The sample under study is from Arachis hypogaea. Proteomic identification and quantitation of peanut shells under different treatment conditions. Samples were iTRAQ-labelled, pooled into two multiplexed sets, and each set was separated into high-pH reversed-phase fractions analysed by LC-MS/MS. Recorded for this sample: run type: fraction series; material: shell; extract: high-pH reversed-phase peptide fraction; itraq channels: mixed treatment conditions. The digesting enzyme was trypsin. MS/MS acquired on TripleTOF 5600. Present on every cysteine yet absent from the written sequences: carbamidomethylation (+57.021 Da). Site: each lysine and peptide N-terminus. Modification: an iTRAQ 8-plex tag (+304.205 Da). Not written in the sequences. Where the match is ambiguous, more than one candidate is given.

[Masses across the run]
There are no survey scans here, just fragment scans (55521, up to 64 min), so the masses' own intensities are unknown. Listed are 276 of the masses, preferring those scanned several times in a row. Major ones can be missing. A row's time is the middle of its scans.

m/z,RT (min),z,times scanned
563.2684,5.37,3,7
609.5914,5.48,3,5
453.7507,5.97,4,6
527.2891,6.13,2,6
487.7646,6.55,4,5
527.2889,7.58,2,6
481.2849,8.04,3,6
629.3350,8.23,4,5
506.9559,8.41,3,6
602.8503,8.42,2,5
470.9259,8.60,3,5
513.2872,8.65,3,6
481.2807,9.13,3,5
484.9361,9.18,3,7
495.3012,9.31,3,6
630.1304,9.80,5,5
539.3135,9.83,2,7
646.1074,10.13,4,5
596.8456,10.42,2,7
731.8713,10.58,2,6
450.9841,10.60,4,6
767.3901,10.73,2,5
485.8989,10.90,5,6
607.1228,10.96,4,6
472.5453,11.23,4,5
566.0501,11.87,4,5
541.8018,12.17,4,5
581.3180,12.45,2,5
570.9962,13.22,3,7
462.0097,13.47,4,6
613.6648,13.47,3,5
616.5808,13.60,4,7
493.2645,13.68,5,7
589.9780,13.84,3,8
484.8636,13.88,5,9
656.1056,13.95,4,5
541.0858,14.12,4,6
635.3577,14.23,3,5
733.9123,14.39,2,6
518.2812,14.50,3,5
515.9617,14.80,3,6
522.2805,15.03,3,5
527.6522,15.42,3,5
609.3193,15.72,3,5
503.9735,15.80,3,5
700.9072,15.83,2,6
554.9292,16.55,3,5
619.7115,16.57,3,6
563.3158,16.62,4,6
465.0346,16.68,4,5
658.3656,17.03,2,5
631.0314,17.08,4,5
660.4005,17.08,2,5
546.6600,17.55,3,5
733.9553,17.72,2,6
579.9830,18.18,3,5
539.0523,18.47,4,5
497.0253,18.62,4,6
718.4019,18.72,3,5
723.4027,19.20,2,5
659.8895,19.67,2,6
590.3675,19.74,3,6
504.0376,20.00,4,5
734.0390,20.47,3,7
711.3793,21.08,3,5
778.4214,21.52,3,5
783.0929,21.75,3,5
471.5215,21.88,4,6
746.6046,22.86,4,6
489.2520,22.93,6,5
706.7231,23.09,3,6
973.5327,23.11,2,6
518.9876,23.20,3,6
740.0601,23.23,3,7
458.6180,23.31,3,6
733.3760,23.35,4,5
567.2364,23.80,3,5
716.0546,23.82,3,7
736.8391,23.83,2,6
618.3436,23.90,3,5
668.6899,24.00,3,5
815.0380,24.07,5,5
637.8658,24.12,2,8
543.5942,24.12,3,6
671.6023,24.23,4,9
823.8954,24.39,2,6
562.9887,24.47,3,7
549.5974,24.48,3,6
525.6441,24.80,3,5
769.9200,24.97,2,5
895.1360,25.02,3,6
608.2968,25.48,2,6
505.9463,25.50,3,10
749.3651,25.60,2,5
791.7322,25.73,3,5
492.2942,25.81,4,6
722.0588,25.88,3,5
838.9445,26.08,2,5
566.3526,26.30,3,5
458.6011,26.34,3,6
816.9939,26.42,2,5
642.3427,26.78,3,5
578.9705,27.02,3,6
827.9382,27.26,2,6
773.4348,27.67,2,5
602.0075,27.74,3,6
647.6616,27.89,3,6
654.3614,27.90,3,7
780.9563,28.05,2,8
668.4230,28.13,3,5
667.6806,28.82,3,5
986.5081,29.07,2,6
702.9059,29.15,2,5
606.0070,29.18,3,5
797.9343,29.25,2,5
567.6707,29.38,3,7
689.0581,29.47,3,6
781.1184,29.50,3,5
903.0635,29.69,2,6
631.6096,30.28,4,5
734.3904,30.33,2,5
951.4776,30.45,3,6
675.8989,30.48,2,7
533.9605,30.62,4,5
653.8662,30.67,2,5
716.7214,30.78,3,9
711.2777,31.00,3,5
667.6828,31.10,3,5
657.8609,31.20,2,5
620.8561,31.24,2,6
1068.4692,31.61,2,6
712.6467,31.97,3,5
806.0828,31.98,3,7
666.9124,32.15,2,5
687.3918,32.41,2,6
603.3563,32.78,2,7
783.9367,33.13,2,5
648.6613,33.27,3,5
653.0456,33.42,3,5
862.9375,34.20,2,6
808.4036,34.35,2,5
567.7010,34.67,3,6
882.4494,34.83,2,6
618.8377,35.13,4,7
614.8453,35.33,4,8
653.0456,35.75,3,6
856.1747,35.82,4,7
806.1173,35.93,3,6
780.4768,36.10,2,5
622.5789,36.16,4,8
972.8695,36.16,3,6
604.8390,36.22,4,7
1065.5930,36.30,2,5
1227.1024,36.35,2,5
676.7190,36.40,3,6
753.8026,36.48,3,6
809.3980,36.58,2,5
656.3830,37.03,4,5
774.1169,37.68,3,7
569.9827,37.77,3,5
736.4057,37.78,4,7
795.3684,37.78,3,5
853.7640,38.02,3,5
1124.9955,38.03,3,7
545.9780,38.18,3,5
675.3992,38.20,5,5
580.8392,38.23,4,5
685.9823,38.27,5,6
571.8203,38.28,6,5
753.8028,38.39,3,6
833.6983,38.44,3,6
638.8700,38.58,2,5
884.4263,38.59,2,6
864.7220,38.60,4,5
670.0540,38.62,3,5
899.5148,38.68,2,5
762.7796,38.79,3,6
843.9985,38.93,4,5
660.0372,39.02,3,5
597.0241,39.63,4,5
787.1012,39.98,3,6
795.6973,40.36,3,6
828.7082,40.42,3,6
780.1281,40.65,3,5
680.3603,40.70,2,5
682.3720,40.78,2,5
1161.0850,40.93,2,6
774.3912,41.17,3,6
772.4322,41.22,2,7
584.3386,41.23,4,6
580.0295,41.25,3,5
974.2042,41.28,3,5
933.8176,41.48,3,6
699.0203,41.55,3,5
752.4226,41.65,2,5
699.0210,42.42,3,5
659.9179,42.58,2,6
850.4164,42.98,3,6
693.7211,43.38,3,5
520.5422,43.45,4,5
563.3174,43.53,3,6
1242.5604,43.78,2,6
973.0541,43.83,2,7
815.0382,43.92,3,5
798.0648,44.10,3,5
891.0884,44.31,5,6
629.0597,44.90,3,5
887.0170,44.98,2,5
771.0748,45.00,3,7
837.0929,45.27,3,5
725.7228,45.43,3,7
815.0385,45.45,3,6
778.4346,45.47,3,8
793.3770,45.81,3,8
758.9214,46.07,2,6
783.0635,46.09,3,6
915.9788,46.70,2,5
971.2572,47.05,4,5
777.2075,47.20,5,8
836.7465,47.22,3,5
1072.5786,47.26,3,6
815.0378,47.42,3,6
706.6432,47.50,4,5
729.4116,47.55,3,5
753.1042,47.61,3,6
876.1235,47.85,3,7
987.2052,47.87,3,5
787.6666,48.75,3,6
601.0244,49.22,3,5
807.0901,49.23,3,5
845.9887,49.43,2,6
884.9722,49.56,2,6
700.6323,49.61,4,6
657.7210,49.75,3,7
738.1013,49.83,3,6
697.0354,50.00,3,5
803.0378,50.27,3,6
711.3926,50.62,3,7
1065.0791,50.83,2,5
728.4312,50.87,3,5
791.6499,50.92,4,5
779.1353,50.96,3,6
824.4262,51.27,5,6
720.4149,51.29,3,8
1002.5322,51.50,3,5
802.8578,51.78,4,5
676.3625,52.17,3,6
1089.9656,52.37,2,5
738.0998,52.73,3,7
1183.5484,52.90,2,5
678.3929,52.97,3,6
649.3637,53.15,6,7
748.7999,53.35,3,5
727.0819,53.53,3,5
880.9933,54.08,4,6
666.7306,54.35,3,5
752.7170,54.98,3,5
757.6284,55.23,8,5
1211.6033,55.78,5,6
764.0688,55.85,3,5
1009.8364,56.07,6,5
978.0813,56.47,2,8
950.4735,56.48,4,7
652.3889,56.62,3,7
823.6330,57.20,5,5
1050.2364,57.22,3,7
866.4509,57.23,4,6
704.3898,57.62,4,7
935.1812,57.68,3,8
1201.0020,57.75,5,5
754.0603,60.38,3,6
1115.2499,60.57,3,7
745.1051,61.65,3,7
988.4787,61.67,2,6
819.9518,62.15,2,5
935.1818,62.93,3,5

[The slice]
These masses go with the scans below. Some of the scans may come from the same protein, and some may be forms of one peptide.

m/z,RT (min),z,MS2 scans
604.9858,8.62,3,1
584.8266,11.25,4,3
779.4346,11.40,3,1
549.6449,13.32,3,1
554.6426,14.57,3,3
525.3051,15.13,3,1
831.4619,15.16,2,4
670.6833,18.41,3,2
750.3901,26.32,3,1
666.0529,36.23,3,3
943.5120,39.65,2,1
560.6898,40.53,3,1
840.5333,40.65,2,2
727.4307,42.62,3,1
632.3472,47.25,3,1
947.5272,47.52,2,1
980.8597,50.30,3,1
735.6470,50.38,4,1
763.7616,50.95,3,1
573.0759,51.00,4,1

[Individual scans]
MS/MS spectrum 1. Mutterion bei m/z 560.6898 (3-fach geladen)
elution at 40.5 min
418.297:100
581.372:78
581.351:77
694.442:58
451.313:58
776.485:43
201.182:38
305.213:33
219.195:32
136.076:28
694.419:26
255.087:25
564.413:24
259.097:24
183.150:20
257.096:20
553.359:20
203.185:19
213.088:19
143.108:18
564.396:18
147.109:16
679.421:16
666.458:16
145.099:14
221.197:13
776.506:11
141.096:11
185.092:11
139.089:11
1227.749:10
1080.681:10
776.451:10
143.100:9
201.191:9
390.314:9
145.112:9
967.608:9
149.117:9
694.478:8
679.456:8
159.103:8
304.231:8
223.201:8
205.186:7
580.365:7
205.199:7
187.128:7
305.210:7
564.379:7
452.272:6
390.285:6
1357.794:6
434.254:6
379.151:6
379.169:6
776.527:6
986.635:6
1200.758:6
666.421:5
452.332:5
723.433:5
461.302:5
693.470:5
Matches:
1. IYIPLPDLK, 0.99
From: Vesicle-fusing ATPase (Ahy_A03g017016, A0A445E4Z5)
Explained peaks:
418.30  b1
581.35  b2
694.44  b3
451.31  y1
776.49  y4
136.08  immonium Y
553.36  a2
564.40  y2
679.42  y3
666.46  a3
305.21  tag ion
986.64  y6

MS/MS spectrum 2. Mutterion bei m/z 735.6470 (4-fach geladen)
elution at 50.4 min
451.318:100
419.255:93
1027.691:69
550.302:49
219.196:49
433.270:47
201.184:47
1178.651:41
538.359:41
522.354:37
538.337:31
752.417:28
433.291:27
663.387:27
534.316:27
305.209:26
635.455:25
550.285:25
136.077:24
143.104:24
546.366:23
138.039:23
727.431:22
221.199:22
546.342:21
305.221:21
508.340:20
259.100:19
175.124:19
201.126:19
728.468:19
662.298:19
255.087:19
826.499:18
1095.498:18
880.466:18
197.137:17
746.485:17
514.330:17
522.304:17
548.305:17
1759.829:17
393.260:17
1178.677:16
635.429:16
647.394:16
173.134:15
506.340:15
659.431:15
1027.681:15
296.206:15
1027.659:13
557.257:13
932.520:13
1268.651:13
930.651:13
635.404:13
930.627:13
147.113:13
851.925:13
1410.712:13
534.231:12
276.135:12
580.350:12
Matches:
1. QILSLGAGFDTTYFQLQDEGK, 0.90
From: Leucine carboxyl methyltransferase 1 homolog (Ahy_B04g073424, A0A444ZQD8)
Explained peaks:
451.32  y1
433.27  b1
752.42  y4
136.08  immonium Y
546.37  b2
508.34  y2
728.47  b4-H2O
880.47  y5
746.49  b4
659.43  b3

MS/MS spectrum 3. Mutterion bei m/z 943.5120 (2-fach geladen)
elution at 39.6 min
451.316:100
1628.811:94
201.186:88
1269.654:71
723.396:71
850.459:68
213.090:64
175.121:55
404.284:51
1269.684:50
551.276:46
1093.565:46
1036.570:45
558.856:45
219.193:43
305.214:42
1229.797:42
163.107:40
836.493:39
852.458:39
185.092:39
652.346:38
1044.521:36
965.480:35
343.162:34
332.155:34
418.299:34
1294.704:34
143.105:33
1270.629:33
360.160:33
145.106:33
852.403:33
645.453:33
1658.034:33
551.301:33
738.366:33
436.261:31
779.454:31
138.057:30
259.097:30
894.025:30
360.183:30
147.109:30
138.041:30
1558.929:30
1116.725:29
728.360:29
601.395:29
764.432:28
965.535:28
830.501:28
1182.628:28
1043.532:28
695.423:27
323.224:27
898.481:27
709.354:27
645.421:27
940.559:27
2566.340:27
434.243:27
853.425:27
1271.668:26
Matches:
1. MDWIPYMPPK, 0.35
2. another sequence or form, 0.65
From: Protein HEAT INTOLERANT 4-like (Ahy_B08g092213, A0A444Y3A6), if the peptide is right
Explained peaks:
451.32  y1
850.46  b4
551.28  b2
1036.57  y6
305.21  tag ion
436.26  b1
709.35  a3
645.42  y3

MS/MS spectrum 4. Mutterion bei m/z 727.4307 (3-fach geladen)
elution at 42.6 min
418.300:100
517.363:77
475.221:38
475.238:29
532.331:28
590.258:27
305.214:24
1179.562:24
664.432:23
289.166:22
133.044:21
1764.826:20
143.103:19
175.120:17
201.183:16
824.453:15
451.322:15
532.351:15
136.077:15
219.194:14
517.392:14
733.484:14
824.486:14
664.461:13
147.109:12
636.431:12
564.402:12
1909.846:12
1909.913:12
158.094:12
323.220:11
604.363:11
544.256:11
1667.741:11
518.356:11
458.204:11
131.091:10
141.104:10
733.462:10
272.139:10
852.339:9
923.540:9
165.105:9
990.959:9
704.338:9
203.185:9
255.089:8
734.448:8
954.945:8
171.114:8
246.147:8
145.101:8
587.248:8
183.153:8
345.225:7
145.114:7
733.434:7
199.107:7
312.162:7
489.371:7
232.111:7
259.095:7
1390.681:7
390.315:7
Matches:
1. GEIQTDAEELLIIK, 0.90
From: Protein CutA (Ahy_A08g038518, A0A445BTN8)
Explained peaks:
305.21  tag ion
451.32  y1
564.40  y2
604.36  b3
1390.68  b10

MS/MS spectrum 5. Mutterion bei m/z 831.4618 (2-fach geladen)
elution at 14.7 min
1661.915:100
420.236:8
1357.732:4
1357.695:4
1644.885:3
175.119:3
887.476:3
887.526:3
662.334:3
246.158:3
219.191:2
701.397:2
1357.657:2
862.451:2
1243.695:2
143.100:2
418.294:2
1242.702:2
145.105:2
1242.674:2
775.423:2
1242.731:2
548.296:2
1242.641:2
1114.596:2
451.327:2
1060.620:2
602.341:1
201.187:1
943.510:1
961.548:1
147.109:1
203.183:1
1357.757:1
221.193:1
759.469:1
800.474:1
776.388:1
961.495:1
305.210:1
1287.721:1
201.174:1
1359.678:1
Matches:
1. DQNISVVAGVEAR, 0.99
From: adenine phosphoribosyltransferase (Ahy_A07g033117, A0A445C8I1)
Explained peaks:
1661.92  p
420.24  b1
175.12  y1
662.33  b3
246.16  y2
701.40  y7
862.45  b5
1242.67  y12
775.42  b4
548.30  b2
1114.60  b8-NH3
943.51  b6-H2O
800.47  y8
305.21  tag ion
1287.72  b10

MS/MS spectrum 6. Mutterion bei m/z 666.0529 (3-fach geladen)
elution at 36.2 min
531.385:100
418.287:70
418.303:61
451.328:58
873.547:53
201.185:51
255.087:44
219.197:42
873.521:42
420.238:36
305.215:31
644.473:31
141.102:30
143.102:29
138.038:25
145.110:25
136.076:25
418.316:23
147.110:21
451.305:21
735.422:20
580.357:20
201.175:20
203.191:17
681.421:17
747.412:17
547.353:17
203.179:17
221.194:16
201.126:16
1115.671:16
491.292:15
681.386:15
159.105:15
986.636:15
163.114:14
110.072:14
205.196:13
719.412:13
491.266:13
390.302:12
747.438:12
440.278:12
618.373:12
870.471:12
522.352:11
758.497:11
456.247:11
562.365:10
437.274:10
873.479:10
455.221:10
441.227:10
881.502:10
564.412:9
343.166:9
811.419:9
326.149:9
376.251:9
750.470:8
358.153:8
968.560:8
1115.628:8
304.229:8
Matches:
1. LLLNDLEAETEK, 0.99
From: Synaptotagmin (Ahy_A02g005277, A0A445E687)
Explained peaks:
531.39  b2
418.30  b1
451.33  y1
873.55  b5
305.22  tag ion
644.47  b3
580.36  y2
681.42  y3
1115.67  b7
986.64  b6
390.30  a1
758.50  b4
562.37  y2-H2O
881.50  y5
343.17  LND internal

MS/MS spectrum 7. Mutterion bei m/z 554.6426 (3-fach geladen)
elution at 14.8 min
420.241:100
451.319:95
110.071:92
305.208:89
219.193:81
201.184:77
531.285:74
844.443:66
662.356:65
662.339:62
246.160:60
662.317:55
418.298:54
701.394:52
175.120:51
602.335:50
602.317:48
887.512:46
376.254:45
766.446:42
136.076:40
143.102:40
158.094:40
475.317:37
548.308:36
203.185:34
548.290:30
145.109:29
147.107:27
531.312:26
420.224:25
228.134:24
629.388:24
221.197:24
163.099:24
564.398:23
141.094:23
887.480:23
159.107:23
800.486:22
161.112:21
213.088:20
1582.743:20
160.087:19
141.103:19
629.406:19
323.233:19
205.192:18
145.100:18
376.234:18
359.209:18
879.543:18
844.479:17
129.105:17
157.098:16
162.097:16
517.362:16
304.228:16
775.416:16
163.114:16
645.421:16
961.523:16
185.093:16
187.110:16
The same neutral mass as scan 5, at another charge and at about the same time. Shared peaks include that scan's b1, b2, b3, b4, y1, y2 and y7.
Matches:
1. DQNISVVAGVEAR, 0.99
From: adenine phosphoribosyltransferase (Ahy_A07g033117, A0A445C8I1)
Explained peaks:
420.24  b1
531.29  y5
844.44  b5-H2O
662.34  b3
246.16  y2
701.39  y7
175.12  y1
602.32  y6
158.09  y1-NH3
548.29  b2
228.13  VAG internal
887.48  y9
775.42  b4
961.52  b6

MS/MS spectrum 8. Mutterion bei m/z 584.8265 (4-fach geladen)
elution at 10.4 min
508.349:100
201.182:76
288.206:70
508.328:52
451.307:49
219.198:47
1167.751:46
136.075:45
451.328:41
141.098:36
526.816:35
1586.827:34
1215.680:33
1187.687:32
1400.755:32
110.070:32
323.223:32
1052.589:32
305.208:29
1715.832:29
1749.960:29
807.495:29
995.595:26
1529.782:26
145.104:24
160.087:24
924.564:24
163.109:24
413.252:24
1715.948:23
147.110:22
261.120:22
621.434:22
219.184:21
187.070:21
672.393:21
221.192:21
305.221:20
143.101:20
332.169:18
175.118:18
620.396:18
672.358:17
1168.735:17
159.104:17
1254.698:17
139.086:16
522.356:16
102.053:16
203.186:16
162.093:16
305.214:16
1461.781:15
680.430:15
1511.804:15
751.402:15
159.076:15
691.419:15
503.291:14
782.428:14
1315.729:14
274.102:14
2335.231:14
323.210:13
Matches:
1. KEECRAM[Oxidation]GEAVK, 0.90
From: Terpene cyclase/mutase family member (Ahy_B05g074555, A0A444YZ80)
Explained peaks:
1586.83  b8
1715.83  b9
807.50  y5
995.60  b3
1529.78  b7
621.43  y3
102.05  immonium E
305.21  tag ion
1511.80  b7-H2O

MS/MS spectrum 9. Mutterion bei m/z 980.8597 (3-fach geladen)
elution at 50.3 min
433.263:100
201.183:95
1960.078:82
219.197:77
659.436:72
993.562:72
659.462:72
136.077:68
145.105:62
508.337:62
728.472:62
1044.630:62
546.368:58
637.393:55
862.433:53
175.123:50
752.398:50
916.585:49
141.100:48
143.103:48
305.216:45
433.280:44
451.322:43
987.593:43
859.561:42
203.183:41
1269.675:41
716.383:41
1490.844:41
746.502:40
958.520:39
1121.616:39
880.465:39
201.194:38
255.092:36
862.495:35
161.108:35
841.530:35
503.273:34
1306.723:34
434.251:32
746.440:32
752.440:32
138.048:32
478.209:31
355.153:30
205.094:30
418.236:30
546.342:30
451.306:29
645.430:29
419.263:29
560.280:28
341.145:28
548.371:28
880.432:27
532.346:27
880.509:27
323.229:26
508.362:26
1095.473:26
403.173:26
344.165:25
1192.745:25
Matches:
1. QILSLGAGFDTTYFQLQDEGK selected as M+1, 0.95
From: Leucine carboxyl methyltransferase 1 homolog (Ahy_B04g073424, A0A444ZQD8)
Explained peaks:
433.26  b1
659.44  b3
993.56  y6
136.08  immonium Y
508.34  y2
728.47  b4-H2O
1044.63  b8
637.39  y3
752.40  y4
916.59  b6
451.32  y1
859.56  b5
716.38  y9²⁺
1490.84  b12-H2O
1121.62  y7
880.47  y5
841.53  b5-H2O
1306.72  b10

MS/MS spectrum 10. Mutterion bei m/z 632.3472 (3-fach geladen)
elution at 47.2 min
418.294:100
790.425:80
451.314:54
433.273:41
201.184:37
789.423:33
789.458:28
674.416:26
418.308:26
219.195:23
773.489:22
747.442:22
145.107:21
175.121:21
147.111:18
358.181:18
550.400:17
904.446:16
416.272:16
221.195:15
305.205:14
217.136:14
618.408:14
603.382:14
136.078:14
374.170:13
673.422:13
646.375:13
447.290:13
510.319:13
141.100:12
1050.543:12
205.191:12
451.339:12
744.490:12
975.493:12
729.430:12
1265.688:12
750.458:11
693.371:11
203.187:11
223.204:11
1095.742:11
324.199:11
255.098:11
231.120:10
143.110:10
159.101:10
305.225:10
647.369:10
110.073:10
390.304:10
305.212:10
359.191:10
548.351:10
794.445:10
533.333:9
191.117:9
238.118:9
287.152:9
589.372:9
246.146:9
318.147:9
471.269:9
Matches:
1. LPTGVFADPFELQR selected as M+1, 0.65
2. another sequence or form, 0.35
From: Phosphatidylinositol-glycan biosynthesis class X protein (Ahy_A06g030659, A0A445CWY4), if the peptide is right
Explained peaks:
418.29  b1
790.43  y6 iso1
789.42  y6
175.12  y1
904.45  y7
673.42  b4
975.49  y8
390.30  a1
305.21  tag ion

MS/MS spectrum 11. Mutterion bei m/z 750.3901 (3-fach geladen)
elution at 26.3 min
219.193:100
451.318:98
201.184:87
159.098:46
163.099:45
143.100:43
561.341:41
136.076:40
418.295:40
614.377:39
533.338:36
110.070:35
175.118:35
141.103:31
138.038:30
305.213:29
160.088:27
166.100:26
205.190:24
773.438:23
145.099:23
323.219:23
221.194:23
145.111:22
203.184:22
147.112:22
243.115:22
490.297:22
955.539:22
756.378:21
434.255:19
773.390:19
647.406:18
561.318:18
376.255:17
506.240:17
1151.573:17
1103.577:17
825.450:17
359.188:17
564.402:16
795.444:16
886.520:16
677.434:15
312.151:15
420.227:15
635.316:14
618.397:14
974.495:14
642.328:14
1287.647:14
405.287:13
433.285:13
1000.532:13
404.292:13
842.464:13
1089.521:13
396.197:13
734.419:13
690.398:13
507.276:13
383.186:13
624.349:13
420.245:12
Matches:
1. QGAPDLSEFGDDVYK, 0.90
From: AB hydrolase-1 domain-containing protein (Ahy_B10g104010, A0A444X4J3)
Explained peaks:
451.32  y1
136.08  immonium Y
614.38  y2
533.34  a3
305.21  tag ion
490.30  b2
756.38  b5-NH3
1000.53  y6

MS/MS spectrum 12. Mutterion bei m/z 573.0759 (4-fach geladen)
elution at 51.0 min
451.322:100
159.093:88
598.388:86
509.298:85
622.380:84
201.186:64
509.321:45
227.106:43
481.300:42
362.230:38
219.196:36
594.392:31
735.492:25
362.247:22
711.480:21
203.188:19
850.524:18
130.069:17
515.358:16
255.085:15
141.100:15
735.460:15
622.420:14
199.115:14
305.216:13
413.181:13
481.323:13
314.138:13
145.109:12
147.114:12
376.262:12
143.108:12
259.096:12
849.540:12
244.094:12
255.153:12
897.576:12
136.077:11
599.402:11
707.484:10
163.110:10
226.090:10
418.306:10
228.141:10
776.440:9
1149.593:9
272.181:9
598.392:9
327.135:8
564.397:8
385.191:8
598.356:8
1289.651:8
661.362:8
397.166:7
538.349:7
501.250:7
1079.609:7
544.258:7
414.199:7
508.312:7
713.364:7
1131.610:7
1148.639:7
Matches:
1. GFLINETSPEWLFK, 0.99
From: Fungal lipase-type domain-containing protein (Ahy_B06g079907, A0A444YGN1)
Explained peaks:
451.32  y1
159.09  immonium W
598.39  y2
509.30  b2
622.38  b3
481.30  a2
362.23  b1
594.39  a3
711.48  y3
735.46  b4
413.18  PEW internal
244.09  NE internal
1149.59  b8-NH3
1079.61  b7
1148.64  b8-H2O

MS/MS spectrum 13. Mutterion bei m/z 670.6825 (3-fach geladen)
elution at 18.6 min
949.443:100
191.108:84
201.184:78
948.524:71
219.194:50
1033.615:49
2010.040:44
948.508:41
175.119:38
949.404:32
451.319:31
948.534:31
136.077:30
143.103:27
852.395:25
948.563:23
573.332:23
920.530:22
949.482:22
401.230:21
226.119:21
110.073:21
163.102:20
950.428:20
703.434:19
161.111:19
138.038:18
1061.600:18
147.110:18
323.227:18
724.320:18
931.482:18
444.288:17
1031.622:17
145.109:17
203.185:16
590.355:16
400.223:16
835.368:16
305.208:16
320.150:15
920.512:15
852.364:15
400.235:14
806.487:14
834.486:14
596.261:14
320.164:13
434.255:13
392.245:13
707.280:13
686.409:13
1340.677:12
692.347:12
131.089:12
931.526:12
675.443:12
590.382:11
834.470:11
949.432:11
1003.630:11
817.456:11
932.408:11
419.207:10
Matches:
1. RELMNLPQQCNFR, 0.99
From: Conglutin (Q647G9)
Explained peaks:
948.52  b5
1033.62  a6
2010.04  p
175.12  y1
573.33  b2-NH3
920.53  a5
703.43  b3
1061.60  b6
724.32  y5
590.36  b2
806.49  a4
834.49  b4
596.26  y4
686.41  b3-NH3
675.44  a3
949.43  y7
817.46  b4-NH3
932.41  y7-NH3
419.21  y3-NH3

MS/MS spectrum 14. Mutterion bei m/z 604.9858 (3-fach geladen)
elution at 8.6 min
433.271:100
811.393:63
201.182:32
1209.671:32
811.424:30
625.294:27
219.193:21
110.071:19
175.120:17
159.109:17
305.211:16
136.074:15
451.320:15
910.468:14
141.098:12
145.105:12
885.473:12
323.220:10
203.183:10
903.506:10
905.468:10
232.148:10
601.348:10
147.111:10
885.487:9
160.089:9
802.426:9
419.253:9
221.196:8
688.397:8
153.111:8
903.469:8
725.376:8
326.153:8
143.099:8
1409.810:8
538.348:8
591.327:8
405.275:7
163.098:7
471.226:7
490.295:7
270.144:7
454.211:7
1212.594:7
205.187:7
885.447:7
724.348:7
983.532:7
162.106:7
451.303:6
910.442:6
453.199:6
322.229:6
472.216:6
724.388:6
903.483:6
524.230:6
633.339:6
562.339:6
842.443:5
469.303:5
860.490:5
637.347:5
Matches:
1. QPASNTVSVTYEGR, 0.99
From: AT-hook motif nuclear-localized protein (Ahy_B05g078948, A0A444Z8J8)
Explained peaks:
433.27  b1
811.39  y7
625.29  y5
175.12  y1
305.21  tag ion
136.07  immonium Y
910.47  y8
885.47  b6-H2O
802.43  b5
688.40  b4
405.28  a1
1212.59  y11
724.35  y6
903.48  b6

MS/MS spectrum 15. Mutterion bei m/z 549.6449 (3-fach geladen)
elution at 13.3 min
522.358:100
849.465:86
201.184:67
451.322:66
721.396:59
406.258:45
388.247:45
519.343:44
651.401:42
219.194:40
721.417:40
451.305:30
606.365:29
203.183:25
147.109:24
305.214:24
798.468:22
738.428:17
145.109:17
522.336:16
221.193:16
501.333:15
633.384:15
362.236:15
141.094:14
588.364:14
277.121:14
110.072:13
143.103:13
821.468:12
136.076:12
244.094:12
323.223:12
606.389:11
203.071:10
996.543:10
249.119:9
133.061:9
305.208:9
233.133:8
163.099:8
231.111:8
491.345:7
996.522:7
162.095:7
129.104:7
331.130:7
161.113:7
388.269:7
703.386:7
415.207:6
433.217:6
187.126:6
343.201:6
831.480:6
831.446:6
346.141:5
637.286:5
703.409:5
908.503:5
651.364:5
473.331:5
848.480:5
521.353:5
Matches:
1. TLSDQFEAK, 0.99
From: Ribosomal protein L19 (Ahy_A06g027072, A0A445CMJ7)
Explained peaks:
522.36  y2
849.47  b5
451.32  y1
721.40  b4
406.26  b1
519.34  b2
651.40  y3
606.37  b3
305.21  tag ion
798.47  y4
501.33  b2-H2O
633.38  y3-H2O
588.36  b3-H2O
821.47  a5
244.09  DQ internal
491.35  a2
996.52  b6
703.39  b4-H2O
831.45  b5-H2O
908.50  y5-H2O

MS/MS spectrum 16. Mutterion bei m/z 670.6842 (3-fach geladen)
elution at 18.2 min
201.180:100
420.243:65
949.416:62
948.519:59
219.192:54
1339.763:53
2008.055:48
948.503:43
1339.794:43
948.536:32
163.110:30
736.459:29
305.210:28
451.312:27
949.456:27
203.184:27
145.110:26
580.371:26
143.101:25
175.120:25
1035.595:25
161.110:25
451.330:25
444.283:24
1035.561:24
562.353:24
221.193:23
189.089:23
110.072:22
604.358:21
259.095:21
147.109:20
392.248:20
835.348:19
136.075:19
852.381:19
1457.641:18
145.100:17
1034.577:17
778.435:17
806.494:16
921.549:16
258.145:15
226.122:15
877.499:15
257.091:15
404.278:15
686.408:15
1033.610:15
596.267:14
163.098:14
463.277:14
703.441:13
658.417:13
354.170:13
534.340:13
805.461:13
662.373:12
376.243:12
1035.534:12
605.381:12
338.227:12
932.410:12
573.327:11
Same precursor as scan 13 and at about the same time. Recurring here: scan 13's b3, b5, y1, y4 and y7.
Matches:
1. RELMNLPQQCNFR, 0.99
From: Conglutin (Q647G9)
Explained peaks:
949.42  y7
948.52  b5
175.12  y1
562.35  a2
835.35  y6-NH3
852.38  y6
686.41  b3-NH3
596.27  y4
703.44  b3
932.41  y7-NH3
573.33  b2-NH3

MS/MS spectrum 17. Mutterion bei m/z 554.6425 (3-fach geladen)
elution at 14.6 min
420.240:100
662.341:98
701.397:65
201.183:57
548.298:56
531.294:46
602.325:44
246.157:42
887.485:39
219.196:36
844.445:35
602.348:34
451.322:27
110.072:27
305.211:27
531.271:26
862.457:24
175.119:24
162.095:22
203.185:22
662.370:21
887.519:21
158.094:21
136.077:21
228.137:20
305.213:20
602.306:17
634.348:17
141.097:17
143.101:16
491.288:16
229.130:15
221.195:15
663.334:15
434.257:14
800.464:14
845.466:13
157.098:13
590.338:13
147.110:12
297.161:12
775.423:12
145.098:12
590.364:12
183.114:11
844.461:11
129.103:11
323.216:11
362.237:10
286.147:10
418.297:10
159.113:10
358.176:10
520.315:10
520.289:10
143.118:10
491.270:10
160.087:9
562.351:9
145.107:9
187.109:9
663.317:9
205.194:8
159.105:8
Same precursor as scan 7 and at about the same time. Shared peaks include that scan's b3, b4, y1, y2, y5, y6, y7 and y9.
Matches:
1. DQNISVVAGVEAR, 0.99
From: adenine phosphoribosyltransferase (Ahy_A07g033117, A0A445C8I1)
Explained peaks:
420.24  b1
662.34  b3
701.40  y7
548.30  b2
531.29  y5
602.33  y6
246.16  y2
887.49  y9
844.45  b5-H2O
531.27  b2-NH3
862.46  b5
175.12  y1
158.09  y1-NH3
305.21  tag ion
634.35  a3
229.13  y2-NH3
800.46  y8
157.10  GV internal
775.42  b4
129.10  GV-CO internal
159.11  SV-CO internal
358.18  y3-NH3
187.11  SV internal

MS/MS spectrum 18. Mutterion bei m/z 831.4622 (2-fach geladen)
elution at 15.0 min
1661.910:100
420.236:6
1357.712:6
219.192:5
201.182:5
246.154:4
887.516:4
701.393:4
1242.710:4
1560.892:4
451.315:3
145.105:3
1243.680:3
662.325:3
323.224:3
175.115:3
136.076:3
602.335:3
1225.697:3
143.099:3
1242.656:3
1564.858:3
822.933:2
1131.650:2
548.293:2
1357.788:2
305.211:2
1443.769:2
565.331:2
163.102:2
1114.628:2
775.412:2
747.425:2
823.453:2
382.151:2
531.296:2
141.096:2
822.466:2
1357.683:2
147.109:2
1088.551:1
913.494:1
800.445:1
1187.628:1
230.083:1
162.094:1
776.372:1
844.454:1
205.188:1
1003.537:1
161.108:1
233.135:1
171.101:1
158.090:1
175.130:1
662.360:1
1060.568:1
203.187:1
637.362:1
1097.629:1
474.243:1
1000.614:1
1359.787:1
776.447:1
The same precursor as scan 5 and at about the same time. The peaks in common include that scan's b1, b2, b4, y2, y7 and y12.
Matches:
1. DQNISVVAGVEAR, 0.99
From: adenine phosphoribosyltransferase (Ahy_A07g033117, A0A445C8I1)
Explained peaks:
1661.91  p
420.24  b1
246.15  y2
701.39  y7
602.34  y6
1242.66  y12
822.93  p-NH3²⁺
1131.65  b8
548.29  b2
305.21  tag ion
1114.63  y11
775.41  b4
747.43  a4
531.30  y5
822.47  p-H2O²⁺
844.45  b5-H2O
158.09  y1-NH3

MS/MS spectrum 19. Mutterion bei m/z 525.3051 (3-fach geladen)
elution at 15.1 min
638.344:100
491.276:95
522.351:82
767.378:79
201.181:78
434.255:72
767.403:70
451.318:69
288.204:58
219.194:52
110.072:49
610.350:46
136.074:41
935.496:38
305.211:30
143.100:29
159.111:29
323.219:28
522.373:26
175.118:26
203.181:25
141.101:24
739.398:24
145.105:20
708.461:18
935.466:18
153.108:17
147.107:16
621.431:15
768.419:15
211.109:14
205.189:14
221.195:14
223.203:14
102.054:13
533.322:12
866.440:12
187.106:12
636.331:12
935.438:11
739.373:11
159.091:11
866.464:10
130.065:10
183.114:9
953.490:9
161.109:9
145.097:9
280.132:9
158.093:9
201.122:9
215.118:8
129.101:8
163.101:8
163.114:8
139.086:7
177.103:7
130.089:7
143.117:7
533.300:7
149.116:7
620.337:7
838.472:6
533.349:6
Matches:
1. EGFEVSVAK, 0.99
From: dihydrolipoyl dehydrogenase (Ahy_B01g055548, A0A445AWI7)
Explained peaks:
638.34  b3
491.28  b2
522.35  y2
767.38  b4
434.26  b1
451.32  y1
610.35  a3
305.21  tag ion
708.46  y4
935.47  b6-H2O
621.43  y3
102.05  immonium E
533.32  y7-H2O²⁺
866.46  b5
953.49  b6
620.34  b3-H2O

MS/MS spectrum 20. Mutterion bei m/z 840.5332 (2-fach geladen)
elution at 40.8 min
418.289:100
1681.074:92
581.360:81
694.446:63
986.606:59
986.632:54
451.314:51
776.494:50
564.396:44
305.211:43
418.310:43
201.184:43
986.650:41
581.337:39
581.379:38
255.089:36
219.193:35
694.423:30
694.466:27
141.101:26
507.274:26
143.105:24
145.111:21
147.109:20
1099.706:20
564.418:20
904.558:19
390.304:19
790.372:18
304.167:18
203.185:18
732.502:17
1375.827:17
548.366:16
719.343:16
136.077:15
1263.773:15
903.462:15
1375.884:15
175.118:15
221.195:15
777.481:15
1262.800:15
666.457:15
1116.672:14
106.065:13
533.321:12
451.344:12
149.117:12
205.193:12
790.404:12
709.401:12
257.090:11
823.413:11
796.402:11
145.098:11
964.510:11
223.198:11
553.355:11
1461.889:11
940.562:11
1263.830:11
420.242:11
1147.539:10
Same neutral mass as scan 1, in a different charge state and at about the same time. Shared peaks include scan 1's b1, b2, b3, y1, y2 and y4.
Matches:
1. IYIPLPDLK, 0.99
From: Vesicle-fusing ATPase (Ahy_A03g017016, A0A445E4Z5)
Explained peaks:
418.29  b1
581.36  b2
694.45  b3
986.61  y6
451.31  y1
776.49  y4
564.40  y2
305.21  tag ion
1099.71  y7
390.30  a1
136.08  immonium Y
666.46  a3
1116.67  b7
553.36  a2

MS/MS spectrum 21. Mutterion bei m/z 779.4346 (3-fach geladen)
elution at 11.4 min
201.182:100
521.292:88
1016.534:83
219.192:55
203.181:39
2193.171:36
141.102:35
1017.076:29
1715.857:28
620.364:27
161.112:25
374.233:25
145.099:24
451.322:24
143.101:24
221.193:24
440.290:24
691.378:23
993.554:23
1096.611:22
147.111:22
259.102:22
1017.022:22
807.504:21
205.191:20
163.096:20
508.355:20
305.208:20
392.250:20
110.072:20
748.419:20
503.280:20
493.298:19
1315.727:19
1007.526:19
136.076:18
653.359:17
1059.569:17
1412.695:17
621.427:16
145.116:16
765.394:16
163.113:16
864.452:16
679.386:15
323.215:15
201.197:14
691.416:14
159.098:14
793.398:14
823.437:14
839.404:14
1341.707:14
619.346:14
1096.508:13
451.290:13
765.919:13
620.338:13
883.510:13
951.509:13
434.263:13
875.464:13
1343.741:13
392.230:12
The same neutral mass as scan 8, at another charge. Shared peaks include that scan's b9, y3 and y5.
Matches:
1. KEECRAM[Oxidation]GEAVK, 0.90
From: Terpene cyclase/mutase family member (Ahy_B05g074555, A0A444YZ80)
Explained peaks:
1715.86  b9
451.32  y1
807.50  y5
621.43  y3
765.39  b7²⁺
1341.71  y9

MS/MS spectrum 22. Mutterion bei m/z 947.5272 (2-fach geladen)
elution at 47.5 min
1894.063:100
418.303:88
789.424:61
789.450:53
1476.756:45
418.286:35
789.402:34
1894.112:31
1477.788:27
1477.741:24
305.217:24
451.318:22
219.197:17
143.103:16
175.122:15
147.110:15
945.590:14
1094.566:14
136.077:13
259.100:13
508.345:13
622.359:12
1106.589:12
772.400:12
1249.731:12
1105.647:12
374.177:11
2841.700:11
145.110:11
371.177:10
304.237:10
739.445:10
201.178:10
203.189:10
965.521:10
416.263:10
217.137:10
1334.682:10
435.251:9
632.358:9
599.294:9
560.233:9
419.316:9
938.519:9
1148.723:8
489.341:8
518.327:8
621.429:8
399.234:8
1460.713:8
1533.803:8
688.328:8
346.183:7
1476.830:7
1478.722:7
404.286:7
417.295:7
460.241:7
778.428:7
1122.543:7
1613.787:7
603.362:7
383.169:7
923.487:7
Matches:
1. LPTGVFADPFELQR, 0.90
From: Phosphatidylinositol-glycan biosynthesis class X protein (Ahy_A06g030659, A0A445CWY4)
Explained peaks:
418.30  b1
789.42  y6
1476.76  y13
305.22  tag ion
175.12  y1
772.40  y6-NH3
416.26  y3
938.52  p-H2O²⁺
399.23  y3-NH3
1122.54  y9

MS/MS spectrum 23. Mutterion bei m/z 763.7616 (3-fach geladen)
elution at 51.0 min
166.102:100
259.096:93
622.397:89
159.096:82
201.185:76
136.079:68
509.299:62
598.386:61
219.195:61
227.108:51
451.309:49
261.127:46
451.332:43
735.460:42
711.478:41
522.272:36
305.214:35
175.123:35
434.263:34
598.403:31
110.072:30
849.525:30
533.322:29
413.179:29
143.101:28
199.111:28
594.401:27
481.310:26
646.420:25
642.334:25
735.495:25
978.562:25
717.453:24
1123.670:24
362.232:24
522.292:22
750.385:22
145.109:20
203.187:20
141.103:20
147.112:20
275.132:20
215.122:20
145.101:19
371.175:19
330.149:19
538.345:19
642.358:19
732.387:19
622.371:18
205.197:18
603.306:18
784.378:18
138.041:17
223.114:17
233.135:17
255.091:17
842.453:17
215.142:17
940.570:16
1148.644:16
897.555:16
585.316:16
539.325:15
The same neutral mass as scan 12, in a different charge state and at about the same time. Shared peaks include scan 12's b1, b2, b4, y2 and y3.
Matches:
1. GFLINETSPEWLFK, 0.99
From: Fungal lipase-type domain-containing protein (Ahy_B06g079907, A0A444YGN1)
Explained peaks:
622.40  b3
509.30  b2
598.39  y2
451.31  y1
735.46  b4
711.48  y3
305.21  tag ion
849.53  b5
594.40  a3
481.31  a2
978.56  b6
717.45  b4-H2O
362.23  b1
1148.64  b8-H2O
897.56  y4

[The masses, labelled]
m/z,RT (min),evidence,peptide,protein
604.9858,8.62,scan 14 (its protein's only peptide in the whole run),QPASNTVSVTYEGR,AT-hook motif nuclear-localized protein (A0A444Z8J8) (rests on one peptide)
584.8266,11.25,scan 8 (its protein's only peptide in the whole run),KEECRAM[Oxidation]GEAVK,Terpene cyclase/mutase family member (A0A444YZ80) (rests on one peptide)
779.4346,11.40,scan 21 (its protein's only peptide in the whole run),KEECRAM[Oxidation]GEAVK,Terpene cyclase/mutase family member (A0A444YZ80) (rests on one peptide)
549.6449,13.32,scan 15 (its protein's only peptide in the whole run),TLSDQFEAK,Ribosomal protein L19 (A0A445CMJ7) (rests on one peptide)
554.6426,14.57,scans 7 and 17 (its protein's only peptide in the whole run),DQNISVVAGVEAR,adenine phosphoribosyltransferase (A0A445C8I1) (rests on one peptide)
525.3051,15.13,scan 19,EGFEVSVAK,dihydrolipoyl dehydrogenase (A0A445AWI7)
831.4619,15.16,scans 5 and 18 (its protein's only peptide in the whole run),DQNISVVAGVEAR,adenine phosphoribosyltransferase (A0A445C8I1) (rests on one peptide)
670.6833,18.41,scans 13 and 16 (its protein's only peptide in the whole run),RELMNLPQQCNFR,Conglutin (Q647G9) (rests on one peptide)
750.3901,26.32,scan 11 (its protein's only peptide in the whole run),QGAPDLSEFGDDVYK,AB hydrolase-1 domain-containing protein (A0A444X4J3) (rests on one peptide)
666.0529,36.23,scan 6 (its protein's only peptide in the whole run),LLLNDLEAETEK,Synaptotagmin (A0A445E687) (rests on one peptide)
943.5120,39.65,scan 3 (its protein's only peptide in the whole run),MDWIPYMPPK (only a guess),"Protein HEAT INTOLERANT 4-like (A0A444Y3A6), if the peptide is right (rests on one peptide)"
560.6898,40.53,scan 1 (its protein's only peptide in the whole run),IYIPLPDLK,Vesicle-fusing ATPase (A0A445E4Z5) (rests on one peptide)
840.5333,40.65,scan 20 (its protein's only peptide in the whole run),IYIPLPDLK,Vesicle-fusing ATPase (A0A445E4Z5) (rests on one peptide)
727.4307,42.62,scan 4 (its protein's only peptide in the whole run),GEIQTDAEELLIIK,Protein CutA (A0A445BTN8) (rests on one peptide)
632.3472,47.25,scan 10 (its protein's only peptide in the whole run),LPTGVFADPFELQR selected as M+1 (uncertain),"Phosphatidylinositol-glycan biosynthesis class X protein (A0A445CWY4), if the peptide is right (rests on one peptide)"
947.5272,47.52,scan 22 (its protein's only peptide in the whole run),LPTGVFADPFELQR,Phosphatidylinositol-glycan biosynthesis class X protein (A0A445CWY4) (rests on one peptide)
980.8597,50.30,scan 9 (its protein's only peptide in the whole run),QILSLGAGFDTTYFQLQDEGK selected as M+1,Leucine carboxyl methyltransferase 1 homolog (A0A444ZQD8) (rests on one peptide)
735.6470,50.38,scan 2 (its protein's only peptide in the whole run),QILSLGAGFDTTYFQLQDEGK,Leucine carboxyl methyltransferase 1 homolog (A0A444ZQD8) (rests on one peptide)
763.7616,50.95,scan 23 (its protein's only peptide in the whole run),GFLINETSPEWLFK,Fungal lipase-type domain-containing protein (A0A444YGN1) (rests on one peptide)
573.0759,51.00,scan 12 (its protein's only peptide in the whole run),GFLINETSPEWLFK,Fungal lipase-type domain-containing protein (A0A444YGN1) (rests on one peptide)